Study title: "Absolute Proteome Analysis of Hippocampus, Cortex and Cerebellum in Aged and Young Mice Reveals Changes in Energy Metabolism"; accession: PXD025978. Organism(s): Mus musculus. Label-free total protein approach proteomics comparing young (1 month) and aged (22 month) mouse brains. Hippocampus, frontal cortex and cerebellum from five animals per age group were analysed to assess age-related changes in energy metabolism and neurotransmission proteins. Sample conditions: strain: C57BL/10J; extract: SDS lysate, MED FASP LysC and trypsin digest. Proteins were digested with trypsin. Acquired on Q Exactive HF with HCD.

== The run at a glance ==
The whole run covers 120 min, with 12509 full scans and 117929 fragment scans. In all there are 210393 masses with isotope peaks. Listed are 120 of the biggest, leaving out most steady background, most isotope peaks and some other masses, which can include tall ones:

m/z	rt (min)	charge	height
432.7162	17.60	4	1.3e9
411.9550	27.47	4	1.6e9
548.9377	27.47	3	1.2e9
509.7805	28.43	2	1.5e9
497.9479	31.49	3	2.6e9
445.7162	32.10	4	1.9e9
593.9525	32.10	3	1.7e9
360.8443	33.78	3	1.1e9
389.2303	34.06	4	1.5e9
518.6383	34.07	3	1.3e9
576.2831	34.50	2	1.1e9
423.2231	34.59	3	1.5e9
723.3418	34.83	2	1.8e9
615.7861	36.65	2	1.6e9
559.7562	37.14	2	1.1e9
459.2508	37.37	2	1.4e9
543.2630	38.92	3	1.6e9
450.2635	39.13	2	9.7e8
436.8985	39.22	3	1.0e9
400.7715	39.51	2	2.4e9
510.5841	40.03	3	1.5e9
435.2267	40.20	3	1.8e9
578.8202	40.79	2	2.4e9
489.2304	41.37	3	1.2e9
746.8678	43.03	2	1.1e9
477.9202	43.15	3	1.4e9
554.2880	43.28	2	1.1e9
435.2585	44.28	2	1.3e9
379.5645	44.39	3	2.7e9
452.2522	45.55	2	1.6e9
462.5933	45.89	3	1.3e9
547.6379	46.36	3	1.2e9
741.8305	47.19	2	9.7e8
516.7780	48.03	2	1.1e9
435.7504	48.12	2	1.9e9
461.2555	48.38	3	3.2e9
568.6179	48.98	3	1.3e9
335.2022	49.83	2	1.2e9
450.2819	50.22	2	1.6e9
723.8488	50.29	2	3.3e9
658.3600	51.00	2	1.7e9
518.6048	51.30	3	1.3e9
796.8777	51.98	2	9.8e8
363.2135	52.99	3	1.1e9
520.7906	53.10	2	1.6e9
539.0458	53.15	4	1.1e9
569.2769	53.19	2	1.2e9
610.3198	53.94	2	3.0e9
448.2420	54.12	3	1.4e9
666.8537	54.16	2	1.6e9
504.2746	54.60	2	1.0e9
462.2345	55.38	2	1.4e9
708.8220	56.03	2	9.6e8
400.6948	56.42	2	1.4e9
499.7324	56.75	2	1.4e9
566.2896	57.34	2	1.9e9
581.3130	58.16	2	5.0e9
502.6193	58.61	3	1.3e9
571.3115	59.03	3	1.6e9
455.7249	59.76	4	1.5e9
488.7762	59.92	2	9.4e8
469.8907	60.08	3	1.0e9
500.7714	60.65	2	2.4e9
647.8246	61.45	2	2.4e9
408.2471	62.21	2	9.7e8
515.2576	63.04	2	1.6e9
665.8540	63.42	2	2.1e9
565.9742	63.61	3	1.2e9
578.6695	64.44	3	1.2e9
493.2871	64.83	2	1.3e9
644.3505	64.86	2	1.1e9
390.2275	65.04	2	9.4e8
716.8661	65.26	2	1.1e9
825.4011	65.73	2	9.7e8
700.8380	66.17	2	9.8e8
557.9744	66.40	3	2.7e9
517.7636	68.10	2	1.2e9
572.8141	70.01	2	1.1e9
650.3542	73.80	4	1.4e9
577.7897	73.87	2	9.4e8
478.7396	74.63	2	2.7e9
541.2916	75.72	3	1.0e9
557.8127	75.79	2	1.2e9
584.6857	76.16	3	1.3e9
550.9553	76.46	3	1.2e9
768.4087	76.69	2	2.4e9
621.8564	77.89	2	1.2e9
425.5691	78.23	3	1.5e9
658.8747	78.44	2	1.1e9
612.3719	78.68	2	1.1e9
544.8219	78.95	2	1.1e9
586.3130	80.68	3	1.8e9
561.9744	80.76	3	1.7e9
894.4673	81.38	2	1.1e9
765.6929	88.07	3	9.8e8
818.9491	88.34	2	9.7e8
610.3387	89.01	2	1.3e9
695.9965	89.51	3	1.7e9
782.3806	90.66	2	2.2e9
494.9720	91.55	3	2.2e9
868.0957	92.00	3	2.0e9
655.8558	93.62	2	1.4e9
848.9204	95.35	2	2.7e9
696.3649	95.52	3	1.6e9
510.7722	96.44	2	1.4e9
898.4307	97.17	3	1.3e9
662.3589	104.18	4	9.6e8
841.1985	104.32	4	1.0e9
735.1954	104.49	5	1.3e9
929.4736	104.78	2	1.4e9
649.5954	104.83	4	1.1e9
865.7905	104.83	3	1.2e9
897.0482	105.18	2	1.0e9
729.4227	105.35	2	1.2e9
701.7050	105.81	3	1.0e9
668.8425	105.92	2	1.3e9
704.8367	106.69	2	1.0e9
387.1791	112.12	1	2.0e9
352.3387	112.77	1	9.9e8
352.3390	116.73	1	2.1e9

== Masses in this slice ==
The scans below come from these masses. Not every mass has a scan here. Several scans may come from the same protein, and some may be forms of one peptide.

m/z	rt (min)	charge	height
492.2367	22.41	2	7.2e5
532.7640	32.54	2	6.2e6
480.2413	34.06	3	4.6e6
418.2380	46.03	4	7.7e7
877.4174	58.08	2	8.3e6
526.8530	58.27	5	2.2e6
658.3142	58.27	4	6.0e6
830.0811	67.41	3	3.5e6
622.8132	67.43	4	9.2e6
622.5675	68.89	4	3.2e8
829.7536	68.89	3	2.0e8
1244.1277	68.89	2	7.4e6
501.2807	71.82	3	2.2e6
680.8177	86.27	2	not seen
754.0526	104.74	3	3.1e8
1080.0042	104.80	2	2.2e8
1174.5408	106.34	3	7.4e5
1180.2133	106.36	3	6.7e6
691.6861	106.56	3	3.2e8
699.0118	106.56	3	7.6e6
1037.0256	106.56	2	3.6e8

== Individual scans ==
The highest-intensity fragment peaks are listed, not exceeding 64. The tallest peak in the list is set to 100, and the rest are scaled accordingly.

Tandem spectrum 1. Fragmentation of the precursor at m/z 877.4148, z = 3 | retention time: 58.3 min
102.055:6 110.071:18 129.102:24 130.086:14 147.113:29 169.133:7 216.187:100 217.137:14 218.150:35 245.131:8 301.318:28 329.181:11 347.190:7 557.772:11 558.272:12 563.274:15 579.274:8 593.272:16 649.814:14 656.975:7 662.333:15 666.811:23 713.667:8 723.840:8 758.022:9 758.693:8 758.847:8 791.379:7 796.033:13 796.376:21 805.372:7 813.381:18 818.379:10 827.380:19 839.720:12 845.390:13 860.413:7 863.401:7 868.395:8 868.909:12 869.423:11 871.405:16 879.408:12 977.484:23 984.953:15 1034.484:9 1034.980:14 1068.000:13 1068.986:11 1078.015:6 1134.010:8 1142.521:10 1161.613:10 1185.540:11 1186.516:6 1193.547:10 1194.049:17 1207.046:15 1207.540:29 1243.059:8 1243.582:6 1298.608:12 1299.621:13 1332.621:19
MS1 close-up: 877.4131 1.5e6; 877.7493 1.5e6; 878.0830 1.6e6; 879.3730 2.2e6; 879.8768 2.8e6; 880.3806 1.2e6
Peptide candidates: {"IMNHEERFQFPSHVTDVSEEAK": "confident, 99%"}
Fragment annotation:
y1	147.113
y2	218.150
y3	347.190
y5	563.274
y6	662.333
y9	977.484
y10^2	557.772
y12	1298.608
y12^2	649.814
y18^2	1068.000
y19^3	758.022
y20^2	1193.547
y20^3	796.033
y21^3	839.720
b2	245.131
b9	1185.540
b9^2	593.272
b10	1332.621
b10^2	666.811
b12^2	758.847
b13^2	827.380
b16^2	984.953
b17^2	1034.484
b18^2	1078.015
b19^2	1142.521
b20^2	1207.046
y1-H2O	129.102
y1-NH3	130.086
y3-H2O	329.181
y8-H2O	860.413
b13-H2O^2	818.379
b14-NH3^2	868.395
b18-H2O^2	1068.986
b19-NH3^2	1134.010
a2	217.137
precursor-H2O^3	871.405
Imm-E	102.055
Imm-H	110.071
y10^2 M+1	558.272
b17^2 M+1	1034.980
y20^2 M+1	1194.049
b20^2 M+1	1207.540
y12 M+1	1299.621

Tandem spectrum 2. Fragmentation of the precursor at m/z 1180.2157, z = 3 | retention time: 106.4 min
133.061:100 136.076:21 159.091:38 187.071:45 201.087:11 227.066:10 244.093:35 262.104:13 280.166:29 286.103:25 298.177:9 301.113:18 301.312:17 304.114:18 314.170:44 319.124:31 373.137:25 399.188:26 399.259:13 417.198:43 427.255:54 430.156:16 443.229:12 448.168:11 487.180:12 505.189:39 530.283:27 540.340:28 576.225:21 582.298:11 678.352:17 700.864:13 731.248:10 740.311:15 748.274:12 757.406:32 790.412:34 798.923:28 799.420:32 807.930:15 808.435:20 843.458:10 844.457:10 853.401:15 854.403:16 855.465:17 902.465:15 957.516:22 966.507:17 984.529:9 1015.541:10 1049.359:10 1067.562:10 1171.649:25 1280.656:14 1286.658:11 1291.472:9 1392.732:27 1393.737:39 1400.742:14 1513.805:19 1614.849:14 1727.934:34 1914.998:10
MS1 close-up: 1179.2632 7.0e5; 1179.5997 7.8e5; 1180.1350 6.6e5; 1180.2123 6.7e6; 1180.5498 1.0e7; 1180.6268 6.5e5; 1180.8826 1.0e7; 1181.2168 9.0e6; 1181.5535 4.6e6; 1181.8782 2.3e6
Peptide candidates: {"DSTLIMQLLRDNLTLW[+15.9949]TSENQGDEGDAGEGEN with an M+1 precursor": "fairly confident, 90%"}
Fragment annotation:
y1	133.061
y2	262.104
y3	319.124
y4	448.168
y5	505.189
y6	576.225
y8	748.274
y11	1049.359
y13	1291.472
b3	304.114
b4	417.198
b5	530.283
b8	902.465
b9	1015.541
b10	1171.649
b12^2	700.864
b13	1513.805
b13^2	757.406
b14	1614.849
b14^2	807.930
b15	1727.934
y2-H2O	244.093
y3-H2O	301.113
y4-H2O	430.156
y5-H2O	487.180
y8-NH3	731.248
b3-H2O	286.103
b4-H2O	399.188
b14-H2O^2	798.923
b14-NH3^2	799.420
b15-H2O^2	855.465
internal EG	187.071
internal EGDA	373.137
Imm-W	159.091
b14^2 M+1	808.435

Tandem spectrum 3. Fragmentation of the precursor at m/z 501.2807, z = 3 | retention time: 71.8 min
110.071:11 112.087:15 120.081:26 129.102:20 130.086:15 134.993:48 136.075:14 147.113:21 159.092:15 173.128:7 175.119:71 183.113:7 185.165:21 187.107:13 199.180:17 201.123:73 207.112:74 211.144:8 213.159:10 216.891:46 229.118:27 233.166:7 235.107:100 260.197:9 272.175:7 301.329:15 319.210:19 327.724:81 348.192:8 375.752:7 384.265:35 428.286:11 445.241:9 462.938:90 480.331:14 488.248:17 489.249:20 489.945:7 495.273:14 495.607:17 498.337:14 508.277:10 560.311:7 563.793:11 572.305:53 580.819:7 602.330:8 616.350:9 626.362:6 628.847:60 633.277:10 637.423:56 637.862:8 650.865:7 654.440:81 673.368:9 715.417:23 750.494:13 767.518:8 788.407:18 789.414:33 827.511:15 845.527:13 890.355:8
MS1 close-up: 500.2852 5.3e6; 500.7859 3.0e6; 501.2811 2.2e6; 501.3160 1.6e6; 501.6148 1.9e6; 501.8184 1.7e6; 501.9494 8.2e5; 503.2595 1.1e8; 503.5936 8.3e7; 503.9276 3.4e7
Peptide candidates: {"DLIQRLICSRER": "fairly confident, 90%"}
Fragment annotation:
y1	175.119
y9^2	580.819
y11^3	462.938
b2	229.118
b5	626.362
y5-NH3	633.277
y8-NH3^2	508.277
y9-NH3^2	572.305
y10-NH3^2	628.847
a2	201.123
precursor-H2O^3	495.273
precursor-NH3^3	495.607
Imm-R-NH3	112.087
Probable second peptide in the scan: SFLPLLRR, charge 2, m/z 501.32; its peaks: b2 235.107, b3 348.192, b4 445.241, y5 654.440, b7 827.511

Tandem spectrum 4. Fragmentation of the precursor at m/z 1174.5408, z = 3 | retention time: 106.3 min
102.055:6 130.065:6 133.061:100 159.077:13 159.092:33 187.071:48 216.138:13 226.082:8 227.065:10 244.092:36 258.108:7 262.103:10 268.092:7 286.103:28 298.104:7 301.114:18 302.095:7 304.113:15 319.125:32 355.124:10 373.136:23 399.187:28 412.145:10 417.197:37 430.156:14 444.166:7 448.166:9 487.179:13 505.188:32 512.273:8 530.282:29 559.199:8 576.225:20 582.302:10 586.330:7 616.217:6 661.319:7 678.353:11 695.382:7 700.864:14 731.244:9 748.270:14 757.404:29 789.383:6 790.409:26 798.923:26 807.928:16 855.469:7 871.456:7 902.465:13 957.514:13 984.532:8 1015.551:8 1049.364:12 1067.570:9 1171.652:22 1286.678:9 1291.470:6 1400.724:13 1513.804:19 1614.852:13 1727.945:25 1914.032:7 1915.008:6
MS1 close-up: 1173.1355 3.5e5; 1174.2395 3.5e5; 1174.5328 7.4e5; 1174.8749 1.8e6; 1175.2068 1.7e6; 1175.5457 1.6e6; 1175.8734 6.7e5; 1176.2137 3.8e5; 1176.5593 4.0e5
Peptide candidates: {"DSTLIMQLLRDNLTLWTSENQGDEGDAGEGEN": "confident, 99%"}
Fragment annotation:
y1	133.061
y2	262.103
y3	319.125
y4	448.166
y5	505.188
y6	576.225
y8	748.270
y11	1049.364
y13	1291.470
b3	304.113
b4	417.197
b5	530.282
b6	661.319
b7	789.383
b8	902.465
b9	1015.551
b10	1171.652
b10^2	586.330
b11	1286.678
b12	1400.724
b12^2	700.864
b13	1513.804
b13^2	757.404
b14	1614.852
b14^2	807.928
b15	1727.945
b16	1914.032
b16^2	957.514
y2-H2O	244.092
y3-H2O	301.114
y3-NH3	302.095
y4-H2O	430.156
y5-H2O	487.179
y6-NH3	559.199
y8-NH3	731.244
b3-H2O	286.103
b4-H2O	399.187
b5-H2O	512.273
b14-H2O^2	798.923
b15-H2O^2	855.469
internal EG-CO	159.077
internal EG	187.071
internal AGE	258.108
internal EGDA	373.136
Imm-E	102.055
Imm-W	159.092

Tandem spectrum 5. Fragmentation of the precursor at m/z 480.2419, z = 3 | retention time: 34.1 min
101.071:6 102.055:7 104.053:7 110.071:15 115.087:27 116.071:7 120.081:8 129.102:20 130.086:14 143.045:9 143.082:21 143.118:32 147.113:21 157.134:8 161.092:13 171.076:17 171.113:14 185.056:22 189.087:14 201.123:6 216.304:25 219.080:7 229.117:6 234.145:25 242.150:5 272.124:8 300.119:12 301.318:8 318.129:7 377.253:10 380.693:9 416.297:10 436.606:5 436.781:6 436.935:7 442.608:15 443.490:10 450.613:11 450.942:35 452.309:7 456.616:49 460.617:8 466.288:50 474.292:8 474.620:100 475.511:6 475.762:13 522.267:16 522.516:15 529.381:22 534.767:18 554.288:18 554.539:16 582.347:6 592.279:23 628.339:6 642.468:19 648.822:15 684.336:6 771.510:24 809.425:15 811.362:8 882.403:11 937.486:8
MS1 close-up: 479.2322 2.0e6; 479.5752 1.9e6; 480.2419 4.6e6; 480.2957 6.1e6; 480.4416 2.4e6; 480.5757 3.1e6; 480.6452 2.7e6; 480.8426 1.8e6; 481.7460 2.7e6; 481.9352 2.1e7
Peptide candidates: {"AALDMQSYRQQK": "confident, 99%"}
Fragment annotation:
y1	147.113
y6	809.425
y7	937.486
y8^2	534.767
y9^2	592.279
y10^2	648.822
y11^2	684.336
b2	143.082
y1-H2O	129.102
y1-NH3	130.086
a2	115.087
Imm-Q	101.071
Imm-M	104.053

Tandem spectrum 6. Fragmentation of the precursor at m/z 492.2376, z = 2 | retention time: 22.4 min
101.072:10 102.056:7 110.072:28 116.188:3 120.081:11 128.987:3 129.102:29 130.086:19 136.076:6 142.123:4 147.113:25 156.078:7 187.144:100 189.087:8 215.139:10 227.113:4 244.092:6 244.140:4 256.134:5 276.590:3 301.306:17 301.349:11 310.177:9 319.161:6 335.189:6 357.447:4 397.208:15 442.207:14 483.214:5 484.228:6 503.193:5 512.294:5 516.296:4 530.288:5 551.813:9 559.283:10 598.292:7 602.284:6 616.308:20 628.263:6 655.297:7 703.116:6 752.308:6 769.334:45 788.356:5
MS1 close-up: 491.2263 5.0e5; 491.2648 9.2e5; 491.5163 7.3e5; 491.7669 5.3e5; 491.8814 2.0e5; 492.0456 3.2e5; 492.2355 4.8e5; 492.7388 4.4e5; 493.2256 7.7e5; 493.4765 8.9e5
Peptide candidates: {"TLNEESYK": "confident, 99%"}
Fragment annotation:
y1	147.113
y2	310.177
y3	397.208
y5	655.297
y6	769.334
b2	215.139
y1-H2O	129.102
y1-NH3	130.086
y6-NH3	752.308
a2	187.144
internal NE	244.092
Imm-E	102.056
Imm-Y	136.076

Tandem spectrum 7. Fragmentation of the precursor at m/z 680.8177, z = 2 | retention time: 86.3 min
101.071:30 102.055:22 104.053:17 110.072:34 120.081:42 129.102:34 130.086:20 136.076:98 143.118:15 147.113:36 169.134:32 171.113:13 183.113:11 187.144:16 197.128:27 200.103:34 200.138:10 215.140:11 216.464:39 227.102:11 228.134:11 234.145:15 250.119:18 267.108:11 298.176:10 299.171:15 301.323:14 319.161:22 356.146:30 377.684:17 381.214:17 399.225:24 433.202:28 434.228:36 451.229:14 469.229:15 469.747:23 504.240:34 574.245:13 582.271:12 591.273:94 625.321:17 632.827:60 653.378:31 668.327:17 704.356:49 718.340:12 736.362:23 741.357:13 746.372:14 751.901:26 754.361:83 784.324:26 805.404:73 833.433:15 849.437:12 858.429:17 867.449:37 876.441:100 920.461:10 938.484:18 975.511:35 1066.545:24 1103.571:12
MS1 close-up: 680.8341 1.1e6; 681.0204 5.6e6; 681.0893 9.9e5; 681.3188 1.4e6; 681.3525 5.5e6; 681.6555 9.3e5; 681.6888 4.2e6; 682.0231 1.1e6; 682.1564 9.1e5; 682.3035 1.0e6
Peptide candidates: no reliable match

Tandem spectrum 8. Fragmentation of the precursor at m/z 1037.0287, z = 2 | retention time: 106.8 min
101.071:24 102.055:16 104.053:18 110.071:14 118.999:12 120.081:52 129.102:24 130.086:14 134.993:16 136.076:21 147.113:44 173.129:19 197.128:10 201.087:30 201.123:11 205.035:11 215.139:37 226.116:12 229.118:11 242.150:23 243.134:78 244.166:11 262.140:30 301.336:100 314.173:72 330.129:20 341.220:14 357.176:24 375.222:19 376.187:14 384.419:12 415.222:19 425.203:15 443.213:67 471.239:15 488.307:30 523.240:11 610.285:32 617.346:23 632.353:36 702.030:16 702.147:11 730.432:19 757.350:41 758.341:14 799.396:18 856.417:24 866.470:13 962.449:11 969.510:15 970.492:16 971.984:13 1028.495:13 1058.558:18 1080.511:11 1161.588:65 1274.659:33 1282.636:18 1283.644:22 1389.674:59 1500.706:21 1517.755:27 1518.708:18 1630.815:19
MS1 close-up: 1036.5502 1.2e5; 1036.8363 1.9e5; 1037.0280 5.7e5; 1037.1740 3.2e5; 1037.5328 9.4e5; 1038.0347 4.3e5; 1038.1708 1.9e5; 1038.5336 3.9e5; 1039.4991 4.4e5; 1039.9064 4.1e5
Peptide candidates: {"IEAELQDICNDVLELLDK": "confident, 99%"}
Fragment annotation:
y1	147.113
y2	262.140
y3	375.222
y4	488.307
y5	617.346
y6	730.432
y9	1058.558
y10	1161.588
y11	1274.659
y12	1389.674
y13	1517.755
y14	1630.815
b2	243.134
b3	314.173
b4	443.213
b7	799.396
y1-H2O	129.102
y1-NH3	130.086
y13-NH3	1500.706
y17-NH3^2	971.984
b4-H2O	425.203
a2	215.139
precursor-NH3^2	1028.495
internal EA	201.087
internal DI-CO	201.123
internal DI	229.118
internal LQ	242.150
internal EAE	330.129
internal LQD	357.176
Imm-Q	101.071
Imm-E	102.055

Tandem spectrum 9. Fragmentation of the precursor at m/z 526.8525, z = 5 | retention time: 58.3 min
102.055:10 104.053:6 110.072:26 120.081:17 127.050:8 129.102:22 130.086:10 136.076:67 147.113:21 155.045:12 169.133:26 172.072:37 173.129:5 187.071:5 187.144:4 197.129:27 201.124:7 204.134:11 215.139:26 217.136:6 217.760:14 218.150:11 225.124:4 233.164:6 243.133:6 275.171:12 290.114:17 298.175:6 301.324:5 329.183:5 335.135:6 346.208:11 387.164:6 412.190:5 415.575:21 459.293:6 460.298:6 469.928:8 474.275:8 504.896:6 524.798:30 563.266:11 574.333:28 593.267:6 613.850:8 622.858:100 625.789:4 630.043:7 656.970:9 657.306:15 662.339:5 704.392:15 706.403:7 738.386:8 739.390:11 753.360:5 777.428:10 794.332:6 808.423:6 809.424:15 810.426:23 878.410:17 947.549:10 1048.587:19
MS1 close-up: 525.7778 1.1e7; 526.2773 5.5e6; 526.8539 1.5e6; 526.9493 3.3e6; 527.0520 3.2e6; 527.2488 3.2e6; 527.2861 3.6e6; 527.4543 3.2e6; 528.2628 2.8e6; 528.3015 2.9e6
The same neutral mass as scan 1, in a different charge state and at about the same time. The peaks in common include that scan's y1, y2, y5 and y6.
Peptide candidates: {"IMNHEERFQFPSHVTDVSEEAK": "fairly confident, 90%"}
Fragment annotation:
y1	147.113
y2	218.150
y5	563.266
y6	662.339
y8	878.410
b16^3	656.970
y1-H2O	129.102
y1-NH3	130.086
y2-NH3	201.124
y3-H2O	329.183
a2	217.136
Imm-E	102.055
Imm-M	104.053
Imm-H	110.072
Imm-F	120.081
b16^3 M+1	657.306

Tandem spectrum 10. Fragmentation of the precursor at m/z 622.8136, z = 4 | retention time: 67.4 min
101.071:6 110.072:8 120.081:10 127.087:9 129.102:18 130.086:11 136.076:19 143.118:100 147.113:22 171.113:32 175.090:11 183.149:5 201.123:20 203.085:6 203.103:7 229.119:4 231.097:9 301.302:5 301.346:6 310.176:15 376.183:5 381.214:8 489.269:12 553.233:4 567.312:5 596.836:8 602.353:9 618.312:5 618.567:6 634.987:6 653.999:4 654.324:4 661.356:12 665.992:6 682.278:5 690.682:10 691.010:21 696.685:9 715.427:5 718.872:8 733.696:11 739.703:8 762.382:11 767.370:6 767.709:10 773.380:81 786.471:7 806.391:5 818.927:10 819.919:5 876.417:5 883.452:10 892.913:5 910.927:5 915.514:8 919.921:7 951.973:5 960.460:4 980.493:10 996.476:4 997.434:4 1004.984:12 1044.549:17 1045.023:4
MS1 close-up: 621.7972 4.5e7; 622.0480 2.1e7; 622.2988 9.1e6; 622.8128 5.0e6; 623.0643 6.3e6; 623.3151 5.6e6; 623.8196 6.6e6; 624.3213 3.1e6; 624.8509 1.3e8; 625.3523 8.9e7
Peptide candidates: {"AVTEQGHELSN[+0.9840]EERNLLSVAYK": "fairly confident, 95%"}
Fragment annotation:
y1	147.113
y2	310.176
y3	381.214
y5	567.312
y10^2	596.836
y11^2	661.356
y12^2	718.872
y13^2	762.382
y14^2	818.927
y15^2	883.452
y16^2	951.973
y16^3	634.987
y17^2	980.493
y17^3	653.999
y18^3	696.685
y19^3	739.703
y20^3	773.380
y21^3	806.391
b2	171.113
b18^2	1004.984
y1-H2O	129.102
y1-NH3	130.086
b18-NH3^2	996.476
a2	143.118
precursor-H2O^4	618.312
precursor-NH3^4	618.567
internal VT	201.123
internal TE-CO	203.103
internal TE	231.097
Imm-Q	101.071
Imm-H	110.072
Imm-Y	136.076

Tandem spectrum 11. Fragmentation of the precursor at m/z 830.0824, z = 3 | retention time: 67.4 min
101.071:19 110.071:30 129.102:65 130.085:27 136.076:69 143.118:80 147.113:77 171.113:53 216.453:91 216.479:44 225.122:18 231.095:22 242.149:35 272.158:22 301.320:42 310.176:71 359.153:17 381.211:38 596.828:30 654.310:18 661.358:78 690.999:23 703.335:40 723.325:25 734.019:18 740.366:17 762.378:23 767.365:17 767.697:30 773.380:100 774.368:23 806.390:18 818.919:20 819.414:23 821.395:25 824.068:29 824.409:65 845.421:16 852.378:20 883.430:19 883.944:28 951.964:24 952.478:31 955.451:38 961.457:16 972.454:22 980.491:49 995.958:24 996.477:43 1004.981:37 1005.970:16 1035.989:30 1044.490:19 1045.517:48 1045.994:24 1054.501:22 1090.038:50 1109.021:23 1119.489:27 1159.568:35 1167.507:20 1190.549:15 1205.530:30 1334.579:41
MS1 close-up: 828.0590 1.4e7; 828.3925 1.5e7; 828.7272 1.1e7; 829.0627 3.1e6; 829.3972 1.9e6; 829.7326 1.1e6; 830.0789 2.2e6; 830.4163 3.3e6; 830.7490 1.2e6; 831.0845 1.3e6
Same neutral mass as scan 10, in a different charge state and at about the same time. The peaks in common include that scan's y2, y3, y10^2, y11^2, y13^2, y14^2, y16^2 and y17^2.
Peptide candidates: {"AVTEQGHELSN[+0.9840]EERNLLSVAYK": "fairly confident, 90%", "AVTEQGHELSNEERN[+0.9840]LLSVAYK": "doubtful, 5%"}
Same sequence; the site is what is uncertain.
Fragment annotation (top candidate):
y1	147.113
y2	310.176
y3	381.211
y10^2	596.828
y11^2	661.358
y13^2	762.378
y14^2	818.919
y15^2	883.430
y16^2	951.964
y17^2	980.491
y19^2	1109.021
y20^2	1159.568
b2	171.113
b3	272.158
b7	723.325
b8	852.378
b11	1167.507
b17^2	961.457
b18^2	1004.981
b19^2	1054.501
b20^2	1090.038
y1-H2O	129.102
y1-NH3	130.085
y18-NH3^2	1035.989
b17-H2O^2	952.478
b18-H2O^2	995.958
b18-NH3^2	996.477
b19-H2O^2	1045.517
b19-NH3^2	1045.994
a2	143.118
precursor-H2O^3	824.068
precursor-NH3^3	824.409
internal TE	231.095
internal TEQ	359.153
Imm-Q	101.071
Imm-H	110.071
Imm-Y	136.076
y14^2 M+1	819.414

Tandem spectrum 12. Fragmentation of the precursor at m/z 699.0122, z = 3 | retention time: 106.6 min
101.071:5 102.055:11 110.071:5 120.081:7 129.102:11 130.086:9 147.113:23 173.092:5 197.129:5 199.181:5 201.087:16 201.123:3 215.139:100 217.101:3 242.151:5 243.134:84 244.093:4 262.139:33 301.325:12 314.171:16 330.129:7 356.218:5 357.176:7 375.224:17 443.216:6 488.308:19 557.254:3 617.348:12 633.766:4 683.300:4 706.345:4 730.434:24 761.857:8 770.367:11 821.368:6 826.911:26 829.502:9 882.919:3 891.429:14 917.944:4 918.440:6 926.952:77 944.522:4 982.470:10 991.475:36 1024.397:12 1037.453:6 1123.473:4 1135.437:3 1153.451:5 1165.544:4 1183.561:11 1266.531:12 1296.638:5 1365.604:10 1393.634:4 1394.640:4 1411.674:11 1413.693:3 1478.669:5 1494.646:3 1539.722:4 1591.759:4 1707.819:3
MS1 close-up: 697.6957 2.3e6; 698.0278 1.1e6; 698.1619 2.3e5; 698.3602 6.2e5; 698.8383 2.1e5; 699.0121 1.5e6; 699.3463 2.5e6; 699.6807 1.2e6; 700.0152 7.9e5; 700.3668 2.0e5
Compared with scan 8, this peptide measures about 21.97 Da heavier. Shared peaks include scan 8's b3, b4, y1, y2, y3, y4, y5 and y6. Moved by the same mass: scan 8's b7 to 821.368, y12 to 1411.674, y13 to 1539.722.
Peptide candidates: {"IEAELQDICNDVLELLDK + a sodium ion in place of a proton (+21.982 Da) (site open)": "fairly confident, 90%"}
Fragment annotation:
y1	147.113
y2	262.139
y3	375.224
y4	488.308
y5	617.348
y6	730.434
y7	829.502
y8	944.522
y12	1411.674
y12^2	706.345
y13	1539.722
y13^2	770.367
y14^2	826.911
y15^2	891.429
y16^2	926.952
y17^2	991.475
b2	243.134
b3	314.171
b4	443.216
b7	821.368
b9	1037.453
b11	1266.531
b12	1365.604
b13	1478.669
y1-H2O	129.102
y1-NH3	130.086
y12-NH3	1394.640
y13-NH3^2	761.857
y15-NH3^2	882.919
y16-H2O^2	917.944
y16-NH3^2	918.440
y17-H2O^2	982.470
a2	215.139
internal EA-CO	173.092
internal EA	201.087
internal IC	217.101
internal LQ	242.151
internal EAE	330.129
internal LEL	356.218
Imm-Q	101.071
Imm-E	102.055

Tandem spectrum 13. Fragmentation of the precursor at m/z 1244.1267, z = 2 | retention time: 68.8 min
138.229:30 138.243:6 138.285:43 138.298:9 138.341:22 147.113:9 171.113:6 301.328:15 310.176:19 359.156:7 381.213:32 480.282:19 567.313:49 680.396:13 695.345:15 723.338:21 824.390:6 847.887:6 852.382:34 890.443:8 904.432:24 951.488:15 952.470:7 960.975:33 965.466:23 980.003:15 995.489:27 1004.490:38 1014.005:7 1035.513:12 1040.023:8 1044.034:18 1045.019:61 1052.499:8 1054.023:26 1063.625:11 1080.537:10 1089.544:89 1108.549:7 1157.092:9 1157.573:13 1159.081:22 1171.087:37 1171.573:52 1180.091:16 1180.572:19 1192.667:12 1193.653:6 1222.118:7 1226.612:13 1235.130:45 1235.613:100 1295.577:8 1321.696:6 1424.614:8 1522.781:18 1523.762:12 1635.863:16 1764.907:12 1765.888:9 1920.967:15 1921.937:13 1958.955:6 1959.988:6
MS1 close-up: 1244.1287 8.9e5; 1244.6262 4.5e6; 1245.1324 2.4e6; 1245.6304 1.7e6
Compared with scan 10, the neutral mass is about 0.99 Da lighter. The peaks in common include that scan's b2, y1, y2, y3 and y5. Shifted by that mass, divided by the ion's charge: scan 10's b18^2 to 1004.490, y16^2 to 951.488, y17^2 to 980.003.
Peptide candidates: {"AVTEQGHELSNEERNLLSVAYK": "confident, 99%"}
Fragment annotation:
y1	147.113
y2	310.176
y3	381.213
y4	480.282
y5	567.313
y6	680.396
y9	1063.625
y10	1192.667
y11	1321.696
y13	1522.781
y14	1635.863
y15	1764.907
y16^2	951.488
y17^2	980.003
y18^2	1044.034
y19^2	1108.549
y20^2	1159.081
b2	171.113
b7	723.338
b8	852.382
b9	965.466
b10	1052.499
b12	1295.577
b13	1424.614
b15^2	847.887
b16^2	904.432
b17^2	960.975
b18^2	1004.490
b19^2	1054.023
b20^2	1089.544
b21^2	1171.087
y18-NH3^2	1035.513
b17-NH3^2	952.470
b18-H2O^2	995.489
b19-H2O^2	1045.019
b20-H2O^2	1080.537
a7	695.345
a8	824.390
precursor-H2O^2	1235.130
precursor-NH3^2	1235.613
internal TEQ	359.156

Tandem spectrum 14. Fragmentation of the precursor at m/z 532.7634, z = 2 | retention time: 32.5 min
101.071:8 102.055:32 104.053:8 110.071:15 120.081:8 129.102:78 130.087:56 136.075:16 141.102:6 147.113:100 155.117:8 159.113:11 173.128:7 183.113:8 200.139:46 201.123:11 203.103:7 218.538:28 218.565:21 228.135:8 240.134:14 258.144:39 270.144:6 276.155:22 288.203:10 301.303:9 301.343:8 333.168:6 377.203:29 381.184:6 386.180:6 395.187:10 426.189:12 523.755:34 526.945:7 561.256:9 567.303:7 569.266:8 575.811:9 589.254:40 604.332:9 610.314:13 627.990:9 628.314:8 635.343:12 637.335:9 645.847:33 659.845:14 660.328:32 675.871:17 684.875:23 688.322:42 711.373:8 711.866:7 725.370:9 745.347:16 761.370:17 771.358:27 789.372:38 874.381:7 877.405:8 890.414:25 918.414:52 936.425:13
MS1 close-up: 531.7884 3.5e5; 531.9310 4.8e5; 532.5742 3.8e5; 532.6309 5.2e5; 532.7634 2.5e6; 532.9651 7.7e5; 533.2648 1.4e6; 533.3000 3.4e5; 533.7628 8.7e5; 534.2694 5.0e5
Peptide candidates: no peptide assigned

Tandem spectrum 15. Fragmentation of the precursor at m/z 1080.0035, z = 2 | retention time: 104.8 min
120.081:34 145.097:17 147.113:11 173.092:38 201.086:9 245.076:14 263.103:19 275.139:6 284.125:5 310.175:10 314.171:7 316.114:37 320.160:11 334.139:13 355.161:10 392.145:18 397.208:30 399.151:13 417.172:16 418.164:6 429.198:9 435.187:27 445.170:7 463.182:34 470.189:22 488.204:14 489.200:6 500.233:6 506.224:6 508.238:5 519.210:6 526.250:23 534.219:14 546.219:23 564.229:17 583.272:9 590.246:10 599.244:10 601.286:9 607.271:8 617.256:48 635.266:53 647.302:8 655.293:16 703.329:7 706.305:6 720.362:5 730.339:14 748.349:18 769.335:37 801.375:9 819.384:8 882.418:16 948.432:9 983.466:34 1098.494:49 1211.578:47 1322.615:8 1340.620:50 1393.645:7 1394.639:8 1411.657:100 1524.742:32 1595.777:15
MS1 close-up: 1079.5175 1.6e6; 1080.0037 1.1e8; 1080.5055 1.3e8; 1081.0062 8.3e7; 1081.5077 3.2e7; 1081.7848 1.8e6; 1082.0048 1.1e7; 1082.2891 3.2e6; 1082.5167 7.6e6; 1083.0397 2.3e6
Relative to scan 6, this peptide measures about 1175.53 Da heavier. Recurring here: scan 6's y1, y2, y3, y5 and y6.
Peptide candidates: {"TAFDEAIAELDTLNEESYK": "confident, 99%"}
Fragment annotation:
y1	147.113
y2	310.175
y3	397.208
y4	526.250
y5	655.293
y6	769.335
y7	882.418
y8	983.466
y9	1098.494
y10	1211.578
y11	1340.620
y12	1411.657
y13	1524.742
y14	1595.777
b2	173.092
b3	320.160
b4	435.187
b5	564.229
b6	635.266
b7	748.349
b8	819.384
b9	948.432
y4-H2O	508.238
y11-H2O	1322.615
y12-H2O	1393.645
y12-NH3	1394.639
b4-H2O	417.172
b5-H2O	546.219
b6-H2O	617.256
b7-H2O	730.339
b8-H2O	801.375
a2	145.097
a6	607.271
internal EA	201.086
internal DE	245.076
internal FD	263.103
internal EAI	314.171
internal DEA	316.114
internal AFD	334.139
internal FDE	392.145
internal DEAI	429.198
internal AFDE	463.182
Imm-F	120.081

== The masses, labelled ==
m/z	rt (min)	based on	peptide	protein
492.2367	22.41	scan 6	TLNEESYK	Ywhab
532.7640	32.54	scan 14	unlabelled	-
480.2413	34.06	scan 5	AALDMQSYRQQK	Samd4b
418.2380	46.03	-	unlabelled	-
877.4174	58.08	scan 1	IMNHEERFQFPSHVTDVSEEAK	Cdc42bpb
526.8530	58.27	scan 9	IMNHEERFQFPSHVTDVSEEAK	Cdc42bpb
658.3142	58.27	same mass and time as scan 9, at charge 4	IMNHEERFQFPSHVTDVSEEAK	Cdc42bpb
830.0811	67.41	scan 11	AVTEQGHELSN[+0.9840]EERNLLSVAYK (site uncertain)	Ywhab
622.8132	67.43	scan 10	AVTEQGHELSN[+0.9840]EERNLLSVAYK	Ywhab
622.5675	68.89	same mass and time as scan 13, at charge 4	AVTEQGHELSNEERNLLSVAYK	Ywhab
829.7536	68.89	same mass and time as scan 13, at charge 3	AVTEQGHELSNEERNLLSVAYK	Ywhab
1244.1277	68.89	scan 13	AVTEQGHELSNEERNLLSVAYK	Ywhab
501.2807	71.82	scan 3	DLIQRLICSRER	Cdc42bpb
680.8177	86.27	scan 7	unlabelled	-
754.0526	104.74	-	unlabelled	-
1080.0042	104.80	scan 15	TAFDEAIAELDTLNEESYK	Ywhab
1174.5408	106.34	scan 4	DSTLIMQLLRDNLTLWTSENQGDEGDAGEGEN	Ywhab
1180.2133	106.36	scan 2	DSTLIMQLLRDNLTLW[+15.9949]TSENQGDEGDAGEGEN with an M+1 precursor	Ywhab
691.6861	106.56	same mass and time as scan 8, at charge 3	IEAELQDICNDVLELLDK	Ywhab
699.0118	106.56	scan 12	IEAELQDICNDVLELLDK plus a sodium ion in place of a proton (+21.982 Da), site not determined	Ywhab
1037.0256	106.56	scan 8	IEAELQDICNDVLELLDK	Ywhab

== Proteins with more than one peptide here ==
- Scans 1, 3 and 9: 2 peptides of Serine/threonine-protein kinase MRCK beta (Cdc42bpb, Q7TT50). These scans cover residues 293-326 of its 1713 residues.
- Scans 2, 4, 6, 8, 10, 11, 12, 13 and 15: 5 peptides of 14-3-3 protein beta/alpha (Ywhab, Q9CQV8). These scans cover residues 30-51, 88-105 and 196-246 of its 246 residues.